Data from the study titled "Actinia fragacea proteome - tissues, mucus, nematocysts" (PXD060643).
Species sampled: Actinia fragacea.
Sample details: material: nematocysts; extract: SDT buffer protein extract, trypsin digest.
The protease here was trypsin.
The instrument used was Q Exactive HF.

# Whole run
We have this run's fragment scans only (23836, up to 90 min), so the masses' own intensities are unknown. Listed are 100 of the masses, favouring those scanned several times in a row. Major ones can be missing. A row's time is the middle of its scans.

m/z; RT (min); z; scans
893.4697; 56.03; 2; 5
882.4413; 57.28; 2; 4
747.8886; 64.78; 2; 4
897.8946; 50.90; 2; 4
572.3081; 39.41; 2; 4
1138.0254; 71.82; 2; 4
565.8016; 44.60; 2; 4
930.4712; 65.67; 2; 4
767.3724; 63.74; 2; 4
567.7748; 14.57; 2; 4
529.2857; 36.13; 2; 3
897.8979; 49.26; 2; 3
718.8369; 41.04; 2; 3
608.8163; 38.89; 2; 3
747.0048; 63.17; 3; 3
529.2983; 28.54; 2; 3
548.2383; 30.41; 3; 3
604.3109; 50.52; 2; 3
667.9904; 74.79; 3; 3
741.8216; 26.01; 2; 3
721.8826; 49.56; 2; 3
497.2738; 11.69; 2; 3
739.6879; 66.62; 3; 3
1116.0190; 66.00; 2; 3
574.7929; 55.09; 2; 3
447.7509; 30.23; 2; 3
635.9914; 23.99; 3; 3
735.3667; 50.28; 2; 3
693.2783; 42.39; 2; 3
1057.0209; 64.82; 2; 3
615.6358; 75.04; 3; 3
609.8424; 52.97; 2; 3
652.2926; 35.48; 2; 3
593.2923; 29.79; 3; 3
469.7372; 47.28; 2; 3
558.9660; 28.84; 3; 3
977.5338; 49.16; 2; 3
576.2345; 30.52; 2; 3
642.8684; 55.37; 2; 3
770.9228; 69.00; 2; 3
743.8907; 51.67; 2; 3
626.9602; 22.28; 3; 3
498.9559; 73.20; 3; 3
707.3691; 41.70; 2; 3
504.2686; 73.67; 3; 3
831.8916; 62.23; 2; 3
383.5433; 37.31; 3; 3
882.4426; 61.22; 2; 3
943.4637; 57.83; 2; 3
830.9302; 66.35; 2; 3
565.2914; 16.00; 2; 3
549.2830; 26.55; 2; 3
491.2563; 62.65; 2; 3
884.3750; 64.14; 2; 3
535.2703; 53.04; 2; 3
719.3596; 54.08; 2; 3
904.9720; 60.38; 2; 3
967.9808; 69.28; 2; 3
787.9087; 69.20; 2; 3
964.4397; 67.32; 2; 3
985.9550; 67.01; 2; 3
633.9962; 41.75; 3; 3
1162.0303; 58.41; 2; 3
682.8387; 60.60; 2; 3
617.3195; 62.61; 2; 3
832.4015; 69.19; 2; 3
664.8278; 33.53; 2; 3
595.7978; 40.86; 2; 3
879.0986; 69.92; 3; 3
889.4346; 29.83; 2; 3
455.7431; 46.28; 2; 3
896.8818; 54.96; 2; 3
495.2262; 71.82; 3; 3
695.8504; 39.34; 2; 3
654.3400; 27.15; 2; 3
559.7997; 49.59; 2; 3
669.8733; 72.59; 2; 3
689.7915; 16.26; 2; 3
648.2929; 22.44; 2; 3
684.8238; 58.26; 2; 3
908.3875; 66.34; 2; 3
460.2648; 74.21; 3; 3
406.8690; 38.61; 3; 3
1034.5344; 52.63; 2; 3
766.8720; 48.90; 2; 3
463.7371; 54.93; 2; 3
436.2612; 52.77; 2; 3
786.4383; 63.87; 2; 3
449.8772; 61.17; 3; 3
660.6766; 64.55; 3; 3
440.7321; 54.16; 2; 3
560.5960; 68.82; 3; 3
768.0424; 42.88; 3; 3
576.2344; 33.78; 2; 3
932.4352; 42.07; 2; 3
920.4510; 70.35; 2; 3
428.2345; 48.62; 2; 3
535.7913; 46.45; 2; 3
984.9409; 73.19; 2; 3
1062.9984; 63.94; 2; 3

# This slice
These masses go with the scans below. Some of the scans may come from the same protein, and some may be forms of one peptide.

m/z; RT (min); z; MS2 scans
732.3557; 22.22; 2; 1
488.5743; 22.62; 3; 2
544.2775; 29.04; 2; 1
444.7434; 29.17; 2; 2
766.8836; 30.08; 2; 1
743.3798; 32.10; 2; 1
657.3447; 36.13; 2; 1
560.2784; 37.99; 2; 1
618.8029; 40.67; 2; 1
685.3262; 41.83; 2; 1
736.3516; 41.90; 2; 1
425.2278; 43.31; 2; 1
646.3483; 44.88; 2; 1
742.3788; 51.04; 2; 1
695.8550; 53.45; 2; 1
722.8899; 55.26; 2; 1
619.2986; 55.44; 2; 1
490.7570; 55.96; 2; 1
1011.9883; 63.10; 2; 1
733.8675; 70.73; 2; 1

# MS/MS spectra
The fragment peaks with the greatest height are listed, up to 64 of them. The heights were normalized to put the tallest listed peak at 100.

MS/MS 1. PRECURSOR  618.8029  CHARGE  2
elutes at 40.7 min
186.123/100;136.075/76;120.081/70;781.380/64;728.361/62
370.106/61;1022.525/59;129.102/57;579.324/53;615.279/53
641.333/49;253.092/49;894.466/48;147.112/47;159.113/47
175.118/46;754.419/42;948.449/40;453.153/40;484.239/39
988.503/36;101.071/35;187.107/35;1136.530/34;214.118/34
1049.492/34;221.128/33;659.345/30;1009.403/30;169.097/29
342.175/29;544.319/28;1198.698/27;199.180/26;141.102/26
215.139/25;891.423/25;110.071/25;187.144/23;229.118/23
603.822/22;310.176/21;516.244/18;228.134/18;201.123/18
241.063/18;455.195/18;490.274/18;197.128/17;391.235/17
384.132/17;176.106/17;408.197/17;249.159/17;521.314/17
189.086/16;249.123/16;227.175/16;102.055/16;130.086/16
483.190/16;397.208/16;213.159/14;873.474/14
Fragment matches: y1 at 147.112 | y2 at 310.176 | y3 at 397.208 | y4 at 484.239 | y5 at 615.279 | y6 at 728.361 | y7 at 891.423 | y8 at 948.449 | y9 at 1049.492 | y10 at 1136.530 | b2 at 187.107 | y1-H2O at 129.102 | y1-NH3 at 130.086 | y9-H2O++ at 516.244 | b2-H2O at 169.097 | a2 at 159.113 | int YLM at 408.197 | imm(Y) at 136.075
Shortlist:
* VSTGYLMSSYK with an M+1 precursor - 99%

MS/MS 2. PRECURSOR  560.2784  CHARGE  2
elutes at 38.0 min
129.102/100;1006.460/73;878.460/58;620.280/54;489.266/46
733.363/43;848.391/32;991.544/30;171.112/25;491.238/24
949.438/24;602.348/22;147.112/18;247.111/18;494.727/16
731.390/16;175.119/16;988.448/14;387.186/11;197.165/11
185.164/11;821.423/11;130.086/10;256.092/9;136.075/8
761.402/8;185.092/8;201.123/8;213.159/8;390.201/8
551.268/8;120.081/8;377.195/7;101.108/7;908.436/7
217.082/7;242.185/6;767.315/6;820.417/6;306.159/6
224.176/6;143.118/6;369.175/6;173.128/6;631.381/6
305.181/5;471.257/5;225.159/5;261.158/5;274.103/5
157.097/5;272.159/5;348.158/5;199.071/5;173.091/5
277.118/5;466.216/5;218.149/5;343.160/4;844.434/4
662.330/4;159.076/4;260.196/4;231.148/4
Fragment matches: y1 at 175.119 | y2 at 306.159 | y3 at 377.195 | y4 at 491.238 | y5 at 620.280 | y6 at 733.363 | y7 at 848.391 | y8 at 949.438 | y9 at 1006.460 | b2 at 171.112 | b3 at 272.159 | b4 at 387.186 | y8-H2O++ at 466.216 | y9-H2O at 988.448 | y9-H2O++ at 494.727 | b4-H2O at 369.175 | a2 at 143.118 | precursor-H2O++ at 551.268 | int GT at 159.076 | int TD-H2O at 199.071 | int TD at 217.082 | int GTD-H2O at 256.092 | int GTD at 274.103
Shortlist:
* IGTDIENAMR - 99%
Further peaks fit a co-eluting peptide: KLFELPSSAK (2+), giving y1 at 147.112 | y2 at 218.149 | b2 at 242.185 | y3 at 305.181 | y5 at 489.266 | y6 at 602.348 | b5 at 631.381 | y7 at 731.390 | y8 at 878.460 | y9 at 991.544

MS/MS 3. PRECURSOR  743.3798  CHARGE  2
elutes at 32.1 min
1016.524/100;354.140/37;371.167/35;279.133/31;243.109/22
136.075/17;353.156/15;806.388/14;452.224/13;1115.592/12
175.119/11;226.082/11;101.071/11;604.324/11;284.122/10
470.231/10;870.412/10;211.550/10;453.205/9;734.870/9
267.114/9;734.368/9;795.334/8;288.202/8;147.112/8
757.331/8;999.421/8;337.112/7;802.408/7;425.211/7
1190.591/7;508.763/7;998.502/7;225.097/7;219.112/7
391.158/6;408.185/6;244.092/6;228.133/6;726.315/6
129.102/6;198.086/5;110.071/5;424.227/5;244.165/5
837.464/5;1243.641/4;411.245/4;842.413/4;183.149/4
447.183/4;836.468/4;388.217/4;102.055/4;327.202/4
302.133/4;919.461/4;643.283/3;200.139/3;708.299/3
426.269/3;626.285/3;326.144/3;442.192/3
Fragment matches: y1 at 147.112 | y5 at 604.324 | y7 at 806.388 | y8 at 919.461 | y9 at 1016.524 | y9++ at 508.763 | y10 at 1115.592 | y11 at 1243.641 | b2 at 243.109 | b3 at 371.167 | b4 at 470.231 | y1-H2O at 129.102 | y9-H2O at 998.502 | b2-H2O at 225.097 | b2-NH3 at 226.082 | b3-H2O at 353.156 | b3-NH3 at 354.140 | b4-H2O at 452.224 | b4-NH3 at 453.205 | a1 at 101.071 | precursor-H2O++ at 734.368 | precursor-NH3++ at 734.870 | int QV-CO at 200.139 | int QV at 228.133 | int EN at 244.092 | imm(E) at 102.055
Shortlist:
* QNQVPISDTENIK - 99%

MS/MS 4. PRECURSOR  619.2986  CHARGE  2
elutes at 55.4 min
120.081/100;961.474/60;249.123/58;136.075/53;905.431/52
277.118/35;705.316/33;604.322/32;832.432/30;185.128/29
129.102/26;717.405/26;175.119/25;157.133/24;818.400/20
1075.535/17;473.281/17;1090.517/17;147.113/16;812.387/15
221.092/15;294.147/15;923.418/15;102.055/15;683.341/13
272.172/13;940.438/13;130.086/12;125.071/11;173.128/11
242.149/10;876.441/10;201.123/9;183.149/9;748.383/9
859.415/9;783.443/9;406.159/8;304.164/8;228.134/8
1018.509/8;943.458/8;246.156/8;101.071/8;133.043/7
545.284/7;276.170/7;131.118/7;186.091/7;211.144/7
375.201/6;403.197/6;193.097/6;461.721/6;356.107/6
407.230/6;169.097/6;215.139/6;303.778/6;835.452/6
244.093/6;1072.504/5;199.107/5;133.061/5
Fragment matches: y1 at 175.119 | y2 at 246.156 | y4 at 473.281 | y5 at 604.322 | y6 at 717.405 | y7 at 832.432 | y8 at 961.474 | y9 at 1090.517 | b2 at 277.118 | b3 at 406.159 | y8-H2O at 943.458 | y9-H2O at 1072.504 | a2 at 249.123 | int NI at 228.134 | imm(E) at 102.055 | imm(F) at 120.081
Shortlist:
* FEEDLMNIAR - 99%
Further peaks fit a co-eluting peptide: LAIQEFEIM(ox)K (2+), giving y1 at 147.113 | b2 at 185.128 | y2 at 294.147 | y3 at 407.230 | y5 at 683.341 | y6 at 812.387 | y7 at 940.438

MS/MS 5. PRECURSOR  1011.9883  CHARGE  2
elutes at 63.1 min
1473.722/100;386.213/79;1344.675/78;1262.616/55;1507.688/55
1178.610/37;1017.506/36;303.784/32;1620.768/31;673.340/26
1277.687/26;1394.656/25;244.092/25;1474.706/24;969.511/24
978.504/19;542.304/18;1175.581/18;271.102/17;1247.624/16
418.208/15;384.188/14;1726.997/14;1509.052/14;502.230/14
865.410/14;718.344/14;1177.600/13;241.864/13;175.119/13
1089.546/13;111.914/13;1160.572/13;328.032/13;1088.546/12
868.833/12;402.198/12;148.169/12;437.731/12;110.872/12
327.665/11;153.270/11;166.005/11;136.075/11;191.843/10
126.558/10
Fragment matches: y1 at 175.119 | y6 at 718.344 | y7 at 865.410 | y8 at 978.504 | y10 at 1178.610 | y11 at 1277.687 | b2 at 244.092
Shortlist:
* DQGDTTQVSLLFANQTER - 90%
Further peaks fit a co-eluting peptide: GSGSIINMSSAASSVMGVPNR (2+), giving y3 at 386.213 | b5 at 402.198 | y5 at 542.304 | y6 at 673.340 | y10 at 1017.506 | y11 at 1088.546 | y12 at 1175.581 | y13 at 1262.616 | y15 at 1507.688 | y16 at 1620.768

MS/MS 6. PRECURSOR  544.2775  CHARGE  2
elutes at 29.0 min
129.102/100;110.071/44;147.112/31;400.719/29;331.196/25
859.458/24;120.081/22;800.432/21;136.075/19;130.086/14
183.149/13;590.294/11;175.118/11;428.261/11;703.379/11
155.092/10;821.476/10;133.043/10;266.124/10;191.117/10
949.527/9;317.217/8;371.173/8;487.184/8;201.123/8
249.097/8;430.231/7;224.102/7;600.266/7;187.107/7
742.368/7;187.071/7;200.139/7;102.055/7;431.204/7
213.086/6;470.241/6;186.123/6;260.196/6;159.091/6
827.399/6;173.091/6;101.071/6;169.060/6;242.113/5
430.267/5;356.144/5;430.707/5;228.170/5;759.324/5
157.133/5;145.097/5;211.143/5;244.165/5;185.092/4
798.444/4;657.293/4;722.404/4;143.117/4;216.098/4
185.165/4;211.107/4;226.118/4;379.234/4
Fragment matches: y1 at 147.112 | y3 at 331.196 | y4 at 430.267 | y5 at 590.294 | y6 at 703.379 | y7 at 800.432 | y7++ at 400.719 | b2 at 187.071 | y1-H2O at 129.102 | y1-NH3 at 130.086 | b2-H2O at 169.060 | a1 at 102.055 | int PLC(cam) at 371.173 | int PLC(cam)V at 470.241 | imm(C(cam)) at 133.043
Shortlist:
* EGTPLC(cam)VPSK - 99%

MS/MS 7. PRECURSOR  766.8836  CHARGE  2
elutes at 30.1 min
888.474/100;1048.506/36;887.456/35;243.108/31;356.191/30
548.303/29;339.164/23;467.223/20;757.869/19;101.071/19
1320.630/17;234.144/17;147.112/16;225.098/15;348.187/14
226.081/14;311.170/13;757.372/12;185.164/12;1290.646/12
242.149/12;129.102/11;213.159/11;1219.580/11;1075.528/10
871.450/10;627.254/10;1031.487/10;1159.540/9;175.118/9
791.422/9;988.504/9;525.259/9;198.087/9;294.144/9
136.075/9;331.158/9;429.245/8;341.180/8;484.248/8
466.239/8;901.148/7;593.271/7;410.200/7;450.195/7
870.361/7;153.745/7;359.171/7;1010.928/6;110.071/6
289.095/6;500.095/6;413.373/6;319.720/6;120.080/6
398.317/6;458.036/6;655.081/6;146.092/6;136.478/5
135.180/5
Fragment matches: y1 at 147.112 | y2 at 234.144 | y3 at 348.187 | y5 at 548.303 | y8 at 791.422 | y9 at 888.474 | y10 at 1048.506 | b2 at 243.108 | b3 at 356.191 | b4 at 484.248 | y1-H2O at 129.102 | y3-NH3 at 331.158 | y9-NH3 at 871.450 | y10-NH3 at 1031.487 | y11-NH3 at 1159.540 | b2-H2O at 225.098 | b2-NH3 at 226.081 | b3-NH3 at 339.164 | b4-H2O at 466.239 | b4-NH3 at 467.223 | b5-NH3 at 627.254 | a1 at 101.071 | precursor-H2O++ at 757.372 | precursor-NH3++ at 757.869 | int LQ at 242.149 | int QC(cam) at 289.095 | int PGSV at 341.180
Shortlist:
* QNLQC(cam)PGSVSINSK with an M+1 precursor - 99%

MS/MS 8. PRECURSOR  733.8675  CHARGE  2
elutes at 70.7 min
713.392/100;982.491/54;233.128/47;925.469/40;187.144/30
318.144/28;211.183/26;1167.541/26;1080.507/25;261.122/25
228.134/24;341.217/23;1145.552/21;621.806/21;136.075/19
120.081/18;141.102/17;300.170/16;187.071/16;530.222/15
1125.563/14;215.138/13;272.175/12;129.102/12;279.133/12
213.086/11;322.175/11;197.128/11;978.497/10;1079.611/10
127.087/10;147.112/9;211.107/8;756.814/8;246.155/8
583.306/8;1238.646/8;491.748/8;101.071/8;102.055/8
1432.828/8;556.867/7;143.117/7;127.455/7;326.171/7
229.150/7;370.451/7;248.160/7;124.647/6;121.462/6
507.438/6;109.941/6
Fragment matches: y2 at 246.155 | y6 at 713.392 | y8 at 925.469 | y9 at 982.491 | y9++ at 491.748 | y10 at 1145.552 | y11++ at 621.806 | b3 at 322.175 | a2 at 197.128 | int PYG at 318.144 | int DPL at 326.171 | int PYGPD at 530.222 | imm(Q) at 101.071 | imm(E) at 102.055 | imm(Y) at 136.075
Shortlist:
* (pyro)-QLPYGPDPLQEAR - 99%

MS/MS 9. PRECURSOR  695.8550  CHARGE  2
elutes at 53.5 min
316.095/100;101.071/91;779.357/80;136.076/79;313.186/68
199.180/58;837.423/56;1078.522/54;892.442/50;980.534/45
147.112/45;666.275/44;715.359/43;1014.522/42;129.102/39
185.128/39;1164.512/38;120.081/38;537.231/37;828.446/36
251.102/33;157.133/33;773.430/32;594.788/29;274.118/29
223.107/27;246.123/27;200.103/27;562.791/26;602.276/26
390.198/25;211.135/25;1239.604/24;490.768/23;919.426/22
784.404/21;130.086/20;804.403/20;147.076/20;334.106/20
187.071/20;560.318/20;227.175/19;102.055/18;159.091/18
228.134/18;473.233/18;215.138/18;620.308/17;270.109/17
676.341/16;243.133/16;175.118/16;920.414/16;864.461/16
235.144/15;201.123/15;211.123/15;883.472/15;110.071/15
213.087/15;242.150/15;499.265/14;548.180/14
Fragment matches: y1 at 147.112 | y4 at 390.198 | y5 at 537.231 | y6 at 666.275 | y7 at 779.357 | y8 at 892.442 | y9 at 1078.522 | b2 at 185.128 | b3 at 313.186 | b4 at 499.265 | y1-H2O at 129.102 | y1-NH3 at 130.086 | y5-CH4SO at 473.233 | y6-CH4SO at 602.276 | y7-CH4SO at 715.359 | y8-CH4SO at 828.446 | y9-CH4SO at 1014.522 | y10-H2O++ at 594.788 | a2 at 157.133 | imm(Q) at 101.071 | imm(E) at 102.055 | imm(W) at 159.091
Shortlist:
* IAQWLLEM(ox)GADK - 99%
Further peaks fit a co-eluting peptide: EGM(ox)YSYVDGSPVSHLNWK (3+), giving b2 at 187.071 | b3 at 334.106 | y4 at 560.318 | y6 at 784.404 | y7 at 883.472 | y8 at 980.534 | y11 at 1239.604

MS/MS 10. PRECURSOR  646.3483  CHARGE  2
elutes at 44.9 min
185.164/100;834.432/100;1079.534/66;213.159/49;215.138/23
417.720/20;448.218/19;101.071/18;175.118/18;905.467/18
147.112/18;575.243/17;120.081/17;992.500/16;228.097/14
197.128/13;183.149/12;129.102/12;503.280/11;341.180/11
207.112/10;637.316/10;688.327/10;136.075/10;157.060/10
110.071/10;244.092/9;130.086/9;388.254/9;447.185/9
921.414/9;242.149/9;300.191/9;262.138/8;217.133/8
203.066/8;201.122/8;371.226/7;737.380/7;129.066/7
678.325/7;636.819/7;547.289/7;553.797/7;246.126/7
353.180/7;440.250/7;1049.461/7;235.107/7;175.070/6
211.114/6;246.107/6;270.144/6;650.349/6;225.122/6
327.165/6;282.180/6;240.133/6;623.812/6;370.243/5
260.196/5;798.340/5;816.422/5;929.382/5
Fragment matches: y1 at 147.112 | y2 at 260.196 | y3 at 388.254 | y4 at 503.280 | y5 at 650.349 | y6 at 737.380 | y7 at 834.432 | y7++ at 417.720 | y8 at 905.467 | y9 at 992.500 | y10 at 1079.534 | b2 at 213.159 | b3 at 300.191 | y1-H2O at 129.102 | y1-NH3 at 130.086 | y3-H2O at 370.243 | y3-NH3 at 371.226 | y7-H2O at 816.422 | b3-H2O at 282.180 | b5-H2O at 440.250 | a2 at 185.164 | int SS-H2O at 157.060 | int SS at 175.070 | int LS at 201.122 | int SF-CO at 207.112 | int SSA-H2O at 228.097 | int SF at 235.107 | int QI at 242.149 | int DQ at 244.092 | int SSA at 246.107 | int PSFD at 447.185 | int PSFDQ at 575.243 | int PSFDQI at 688.327 | imm(Q) at 101.071 | imm(F) at 120.081
Shortlist:
* VLSSAPSFDQIK - 99%

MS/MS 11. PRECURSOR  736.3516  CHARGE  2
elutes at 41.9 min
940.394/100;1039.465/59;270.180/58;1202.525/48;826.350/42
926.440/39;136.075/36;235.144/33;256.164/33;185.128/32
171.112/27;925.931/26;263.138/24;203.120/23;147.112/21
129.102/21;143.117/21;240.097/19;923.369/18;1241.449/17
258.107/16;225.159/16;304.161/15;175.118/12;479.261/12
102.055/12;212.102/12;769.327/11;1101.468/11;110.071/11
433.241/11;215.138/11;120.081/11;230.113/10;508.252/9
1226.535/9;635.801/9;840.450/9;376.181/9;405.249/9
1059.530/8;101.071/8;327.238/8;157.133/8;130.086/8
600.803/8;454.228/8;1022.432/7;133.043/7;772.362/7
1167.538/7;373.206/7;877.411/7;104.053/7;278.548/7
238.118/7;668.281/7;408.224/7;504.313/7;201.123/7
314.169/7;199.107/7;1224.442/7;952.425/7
Fragment matches: y1 at 175.118 | y4 at 508.252 | y5 at 668.281 | y6 at 769.327 | y7 at 826.350 | y8 at 940.394 | y9 at 1039.465 | y10 at 1202.525 | b2 at 171.112 | b3 at 270.180 | b4 at 433.241 | y8-NH3 at 923.369 | y9-NH3 at 1022.432 | a2 at 143.117 | a4 at 405.249 | int VY-CO at 235.144 | int VY at 263.138 | imm(M) at 104.053 | imm(C(cam)) at 133.043 | imm(Y) at 136.075
Shortlist:
* GLVYVNGTC(cam)MTTR - 90%

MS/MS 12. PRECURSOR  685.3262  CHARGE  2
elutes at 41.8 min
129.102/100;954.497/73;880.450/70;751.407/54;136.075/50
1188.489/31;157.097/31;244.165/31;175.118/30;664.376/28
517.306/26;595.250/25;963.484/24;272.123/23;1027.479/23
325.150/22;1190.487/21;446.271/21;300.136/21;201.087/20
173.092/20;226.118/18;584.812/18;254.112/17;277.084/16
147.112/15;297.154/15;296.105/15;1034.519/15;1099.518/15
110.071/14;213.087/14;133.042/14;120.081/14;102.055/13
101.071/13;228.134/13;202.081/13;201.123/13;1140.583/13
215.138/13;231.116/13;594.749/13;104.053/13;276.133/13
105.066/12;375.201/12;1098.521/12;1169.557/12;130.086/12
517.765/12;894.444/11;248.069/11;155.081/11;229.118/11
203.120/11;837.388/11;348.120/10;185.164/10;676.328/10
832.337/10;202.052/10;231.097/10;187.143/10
Fragment matches: y1 at 175.118 | y4 at 446.271 | y5 at 517.306 | y6 at 664.376 | y7 at 751.407 | y8 at 880.450 | y9 at 1027.479 | y10 at 1098.521 | y11 at 1169.557 | b2 at 201.087 | b3 at 272.123 | y9-CH4SO at 963.484 | y10-CH4SO at 1034.519 | b3-H2O at 254.112 | b4-H2O at 325.150 | a1 at 102.055 | a2 at 173.092 | int AM(ox)E at 348.120 | imm(M) at 104.053 | imm(F) at 120.081 | y10 iso1 at 1099.518
Shortlist:
* EAAAM(ox)ESFASALR - 99%

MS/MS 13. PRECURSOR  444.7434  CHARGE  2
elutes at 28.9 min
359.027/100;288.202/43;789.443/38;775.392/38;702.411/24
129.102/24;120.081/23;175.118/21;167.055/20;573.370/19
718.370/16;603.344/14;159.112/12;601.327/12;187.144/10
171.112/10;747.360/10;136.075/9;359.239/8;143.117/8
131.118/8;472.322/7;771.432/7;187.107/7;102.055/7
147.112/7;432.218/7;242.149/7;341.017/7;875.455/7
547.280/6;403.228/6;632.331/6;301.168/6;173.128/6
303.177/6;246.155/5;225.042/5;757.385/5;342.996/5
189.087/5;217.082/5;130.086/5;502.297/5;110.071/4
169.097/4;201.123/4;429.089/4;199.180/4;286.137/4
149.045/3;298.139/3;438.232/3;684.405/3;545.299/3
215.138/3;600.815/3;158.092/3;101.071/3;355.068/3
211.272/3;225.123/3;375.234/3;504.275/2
Fragment matches: y1 at 175.118 | y2 at 288.202 | y3 at 403.228 | y4 at 502.297 | y5 at 603.344 | y6 at 718.370 | y7 at 775.392 | b2 at 171.112 | b3 at 286.137 | y1-NH3 at 158.092 | y7-H2O at 757.385 | a2 at 143.117
Shortlist:
* LGDTVDIR - 99%

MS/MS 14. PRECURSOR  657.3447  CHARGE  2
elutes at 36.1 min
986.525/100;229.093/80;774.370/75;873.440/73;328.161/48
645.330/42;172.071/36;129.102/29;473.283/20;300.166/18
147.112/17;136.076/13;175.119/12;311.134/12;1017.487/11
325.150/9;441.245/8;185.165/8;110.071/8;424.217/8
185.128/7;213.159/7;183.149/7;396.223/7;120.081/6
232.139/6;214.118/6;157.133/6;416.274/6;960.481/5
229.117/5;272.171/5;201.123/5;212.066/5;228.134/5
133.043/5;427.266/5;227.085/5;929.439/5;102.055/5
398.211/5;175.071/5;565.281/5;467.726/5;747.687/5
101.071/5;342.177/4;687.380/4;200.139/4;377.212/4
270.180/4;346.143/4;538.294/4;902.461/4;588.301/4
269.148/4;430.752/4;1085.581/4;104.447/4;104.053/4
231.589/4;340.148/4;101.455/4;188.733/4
Fragment matches: y1 at 175.119 | y2 at 232.139 | y4 at 473.283 | y6 at 645.330 | y7 at 774.370 | y8 at 873.440 | y9 at 986.525 | b2 at 172.071 | b3 at 229.093 | b4 at 328.161 | b5 at 441.245 | b3-NH3 at 212.066 | b4-NH3 at 311.134 | b5-NH3 at 424.217 | a4 at 300.166 | int VL-CO at 185.165 | int VE-CO at 201.123 | int VL at 213.159 | int GGV at 214.118 | int VE at 229.117 | int GVL at 270.180 | imm(Q) at 101.071 | imm(E) at 102.055
Shortlist:
* NGGVLVEGDIQGR - 99%

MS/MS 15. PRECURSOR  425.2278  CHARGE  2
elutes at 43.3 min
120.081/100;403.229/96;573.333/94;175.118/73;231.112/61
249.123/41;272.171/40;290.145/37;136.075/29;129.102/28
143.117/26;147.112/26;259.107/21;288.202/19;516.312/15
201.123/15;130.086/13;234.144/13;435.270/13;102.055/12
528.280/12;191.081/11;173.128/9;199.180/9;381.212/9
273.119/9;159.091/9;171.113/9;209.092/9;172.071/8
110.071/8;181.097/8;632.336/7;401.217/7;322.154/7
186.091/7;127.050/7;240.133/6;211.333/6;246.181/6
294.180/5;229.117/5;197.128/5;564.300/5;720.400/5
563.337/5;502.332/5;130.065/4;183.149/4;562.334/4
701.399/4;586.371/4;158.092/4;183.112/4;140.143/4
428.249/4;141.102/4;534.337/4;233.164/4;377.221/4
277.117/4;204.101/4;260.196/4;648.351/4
Fragment matches: y1 at 175.118 | y2 at 290.145 | y3 at 403.229 | y4 at 516.312 | y5 at 573.333 | y6 at 720.400 | b2 at 277.117 | y1-NH3 at 158.092 | y2-NH3 at 273.119 | b2-H2O at 259.107 | a1 at 102.055 | a2 at 249.123 | int GL-CO at 143.117 | int GL at 171.113 | int ID-CO at 201.123 | int ID at 229.117 | imm(F) at 120.081
Shortlist:
* EFGLIDR - 99%

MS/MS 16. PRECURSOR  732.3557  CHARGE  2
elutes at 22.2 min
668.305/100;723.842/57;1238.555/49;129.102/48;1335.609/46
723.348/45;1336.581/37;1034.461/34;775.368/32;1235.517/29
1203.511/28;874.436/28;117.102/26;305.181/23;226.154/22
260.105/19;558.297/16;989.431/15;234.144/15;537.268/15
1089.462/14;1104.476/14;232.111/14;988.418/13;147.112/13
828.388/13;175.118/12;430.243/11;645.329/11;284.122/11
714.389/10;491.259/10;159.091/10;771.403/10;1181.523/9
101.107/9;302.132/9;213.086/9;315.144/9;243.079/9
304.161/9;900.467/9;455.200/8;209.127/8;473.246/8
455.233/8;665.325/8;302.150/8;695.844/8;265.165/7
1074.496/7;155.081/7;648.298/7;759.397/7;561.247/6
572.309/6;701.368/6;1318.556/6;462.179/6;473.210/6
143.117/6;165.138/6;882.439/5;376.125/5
Fragment matches: no assignments
Shortlist: not identified

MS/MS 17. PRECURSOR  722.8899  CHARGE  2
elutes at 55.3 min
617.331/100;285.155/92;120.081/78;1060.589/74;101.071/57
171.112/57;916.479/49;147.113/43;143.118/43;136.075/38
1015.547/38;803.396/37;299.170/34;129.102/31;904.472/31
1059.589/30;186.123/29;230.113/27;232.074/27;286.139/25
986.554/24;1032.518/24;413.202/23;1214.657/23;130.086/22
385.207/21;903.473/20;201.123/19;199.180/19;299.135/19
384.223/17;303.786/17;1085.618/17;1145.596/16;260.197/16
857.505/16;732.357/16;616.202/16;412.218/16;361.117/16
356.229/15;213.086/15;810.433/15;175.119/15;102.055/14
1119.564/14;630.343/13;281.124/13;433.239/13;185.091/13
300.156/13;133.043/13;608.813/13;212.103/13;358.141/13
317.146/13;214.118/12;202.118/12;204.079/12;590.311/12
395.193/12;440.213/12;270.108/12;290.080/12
Fragment matches: y1 at 147.113 | y2 at 260.197 | y5 at 617.331 | y6 at 732.357 | y7 at 803.396 | y8 at 916.479 | y9 at 1015.547 | b2 at 230.113 | b3 at 317.146 | y1-H2O at 129.102 | y1-NH3 at 130.086 | b2-H2O at 212.103 | b2-NH3 at 213.086 | b3-H2O at 299.135 | b4-H2O at 412.218 | b4-NH3 at 413.202 | b8-H2O at 810.433 | a1 at 101.071 | a2 at 202.118 | int IAD at 300.156 | int PEM at 358.141 | imm(E) at 102.055
Shortlist:
* QTSIVIADPEMIK - 99%

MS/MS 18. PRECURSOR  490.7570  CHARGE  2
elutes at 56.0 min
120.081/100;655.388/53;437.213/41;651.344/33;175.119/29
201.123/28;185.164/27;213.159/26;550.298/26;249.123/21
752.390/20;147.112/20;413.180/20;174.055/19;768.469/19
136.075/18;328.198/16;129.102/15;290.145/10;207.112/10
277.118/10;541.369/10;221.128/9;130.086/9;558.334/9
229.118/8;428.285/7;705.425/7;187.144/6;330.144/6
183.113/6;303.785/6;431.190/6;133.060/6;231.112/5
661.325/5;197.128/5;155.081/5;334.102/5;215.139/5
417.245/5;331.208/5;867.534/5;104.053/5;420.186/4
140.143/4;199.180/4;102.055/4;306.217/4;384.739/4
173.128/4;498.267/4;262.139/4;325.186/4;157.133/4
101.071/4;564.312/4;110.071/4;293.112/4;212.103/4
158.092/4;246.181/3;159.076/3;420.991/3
Fragment matches: no assignments
Shortlist: no reliable match

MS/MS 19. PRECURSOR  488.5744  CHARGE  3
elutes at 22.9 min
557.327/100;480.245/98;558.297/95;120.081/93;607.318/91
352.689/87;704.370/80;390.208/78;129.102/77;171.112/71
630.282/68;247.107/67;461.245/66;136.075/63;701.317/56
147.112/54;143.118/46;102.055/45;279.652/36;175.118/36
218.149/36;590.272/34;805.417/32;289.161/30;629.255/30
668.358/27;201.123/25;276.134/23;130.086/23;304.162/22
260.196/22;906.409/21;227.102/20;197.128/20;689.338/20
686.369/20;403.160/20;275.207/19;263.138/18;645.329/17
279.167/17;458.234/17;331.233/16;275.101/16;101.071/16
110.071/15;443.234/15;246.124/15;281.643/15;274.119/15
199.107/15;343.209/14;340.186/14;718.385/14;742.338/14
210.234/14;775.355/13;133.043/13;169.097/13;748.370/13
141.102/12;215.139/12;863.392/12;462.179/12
Fragment matches: no assignments
Shortlist: no reliable match

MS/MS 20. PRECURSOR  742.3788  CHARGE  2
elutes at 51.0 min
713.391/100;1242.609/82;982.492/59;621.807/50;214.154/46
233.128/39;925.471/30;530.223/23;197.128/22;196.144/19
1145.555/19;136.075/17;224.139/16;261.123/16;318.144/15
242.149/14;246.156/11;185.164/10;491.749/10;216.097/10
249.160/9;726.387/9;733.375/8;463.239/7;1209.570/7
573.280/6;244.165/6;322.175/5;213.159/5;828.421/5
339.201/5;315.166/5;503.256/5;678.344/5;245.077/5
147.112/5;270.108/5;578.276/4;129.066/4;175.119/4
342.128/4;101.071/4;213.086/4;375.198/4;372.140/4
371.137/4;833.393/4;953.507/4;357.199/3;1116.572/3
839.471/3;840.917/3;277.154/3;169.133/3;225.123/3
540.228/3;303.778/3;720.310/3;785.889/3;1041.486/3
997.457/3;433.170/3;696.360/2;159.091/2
Against scan 8, this peptide measures about 17.02 Da heavier. Shared peaks include scan 8's y2, y6, y8, y9, y9++, y10 and y11++. Shifted by that mass: scan 8's b3 to 339.201.
Fragment matches: y1 at 175.119 | y2 at 246.156 | y3 at 375.198 | y4 at 503.256 | y6 at 713.391 | y6++ at 357.199 | y7 at 828.421 | y8 at 925.471 | y8++ at 463.239 | y9 at 982.492 | y9++ at 491.749 | y10 at 1145.555 | y10++ at 573.280 | y11 at 1242.609 | y11++ at 621.807 | y12++ at 678.344 | b2 at 242.149 | b3 at 339.201 | y6-NH3 at 696.360 | b2-H2O at 224.139 | b2-NH3 at 225.123 | b3-NH3 at 322.175 | a1 at 101.071 | a2 at 214.154 | precursor-H2O++ at 733.375 | int PD at 213.086 | int PY-CO at 233.128 | int PY at 261.123 | int GPD at 270.108 | int PYG at 318.144 | int YGPD at 433.170 | int PYGPD at 530.223 | imm(Y) at 136.075
Shortlist:
* QLPYGPDPLQEAR - 99%

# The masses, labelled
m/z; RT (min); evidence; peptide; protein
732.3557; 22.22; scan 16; unassigned; -
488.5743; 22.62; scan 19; unassigned; -
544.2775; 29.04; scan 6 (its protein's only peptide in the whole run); EGTPLC(cam)VPSK; Eukaryotic translation initiation factor 5B (A0A6P8HIH8) (rests on one peptide)
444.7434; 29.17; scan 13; LGDTVDIR; NADH-cytochrome b5 reductase (A0A6P8IDZ8)
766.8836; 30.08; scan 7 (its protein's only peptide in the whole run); QNLQC(cam)PGSVSINSK with an M+1 precursor; Cytokine receptor-like factor 3 (A0A6P8I5H9) (rests on one peptide)
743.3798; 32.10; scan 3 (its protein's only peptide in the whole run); QNQVPISDTENIK; protein-histidine N-methyltransferase (A0A6P8IZ25) (rests on one peptide)
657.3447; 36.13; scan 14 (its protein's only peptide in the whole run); NGGVLVEGDIQGR; Arpin (A0A6P8HN54) (rests on one peptide)
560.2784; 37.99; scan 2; IGTDIENAMR; Uncharacterized protein LOC116308751 (A0A6P8JBS4)
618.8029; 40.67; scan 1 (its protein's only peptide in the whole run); VSTGYLMSSYK with an M+1 precursor; Arpin (A0A6P8HN54) (rests on one peptide)
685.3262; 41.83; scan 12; EAAAM(ox)ESFASALR; T-complex protein 1 subunit beta (A0A6P8HHW9)
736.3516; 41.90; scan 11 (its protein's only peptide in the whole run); GLVYVNGTC(cam)MTTR; Cytokine receptor-like factor 3 (A0A6P8I5H9) (rests on one peptide)
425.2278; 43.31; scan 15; EFGLIDR; ATP-dependent Clp protease proteolytic subunit (A0A6P8I8R2)
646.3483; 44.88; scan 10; VLSSAPSFDQIK; ATP-dependent Clp protease proteolytic subunit (A0A6P8I8R2)
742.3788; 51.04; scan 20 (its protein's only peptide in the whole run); QLPYGPDPLQEAR; NADH dehydrogenase [ubiquinone] 1 beta subcomplex subunit 4 (A0A6P8HQC1) (rests on one peptide)
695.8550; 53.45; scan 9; IAQWLLEM(ox)GADK; Myotrophin-like (A0A6P8J7P5)
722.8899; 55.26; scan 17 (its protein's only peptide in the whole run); QTSIVIADPEMIK; Cytochrome P450 3A29-like (A0A6P8I119) (rests on one peptide)
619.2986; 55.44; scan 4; FEEDLMNIAR; T-complex protein 1 subunit beta (A0A6P8HHW9)
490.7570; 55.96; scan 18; unassigned; -
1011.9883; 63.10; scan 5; DQGDTTQVSLLFANQTER; NADH-cytochrome b5 reductase (A0A6P8IDZ8)
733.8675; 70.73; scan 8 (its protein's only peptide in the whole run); (pyro)-QLPYGPDPLQEAR; NADH dehydrogenase [ubiquinone] 1 beta subcomplex subunit 4 (A0A6P8HQC1) (rests on one peptide)

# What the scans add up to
- Scans 1 and 14: 2 peptides of Arpin (LOC116291108, A0A6P8HN54, Actinia tenebrosa). These scans cover residues 42-54 and 103-113 of its 237 residues.
- Scans 4 and 12: 2 peptides of T-complex protein 1 subunit beta (LOC116289398, A0A6P8HHW9, Actinia tenebrosa). These scans cover residues 153-162 and 430-442 of its 534 residues.
- Scans 5 and 13: 2 peptides of NADH-cytochrome b5 reductase (LOC116299375, A0A6P8IDZ8, Actinia tenebrosa). These scans cover residues 142-149 and 203-220 of its 310 residues.
- Scans 7 and 11: 2 peptides of Cytokine receptor-like factor 3 (LOC116299316, A0A6P8I5H9, Actinia tenebrosa). These scans cover residues 360-386 of its 449 residues.
- Scans 10 and 15: 2 peptides of ATP-dependent Clp protease proteolytic subunit (LOC116299138, A0A6P8I8R2, Actinia tenebrosa). These scans cover residues 204-222 of its 230 residues.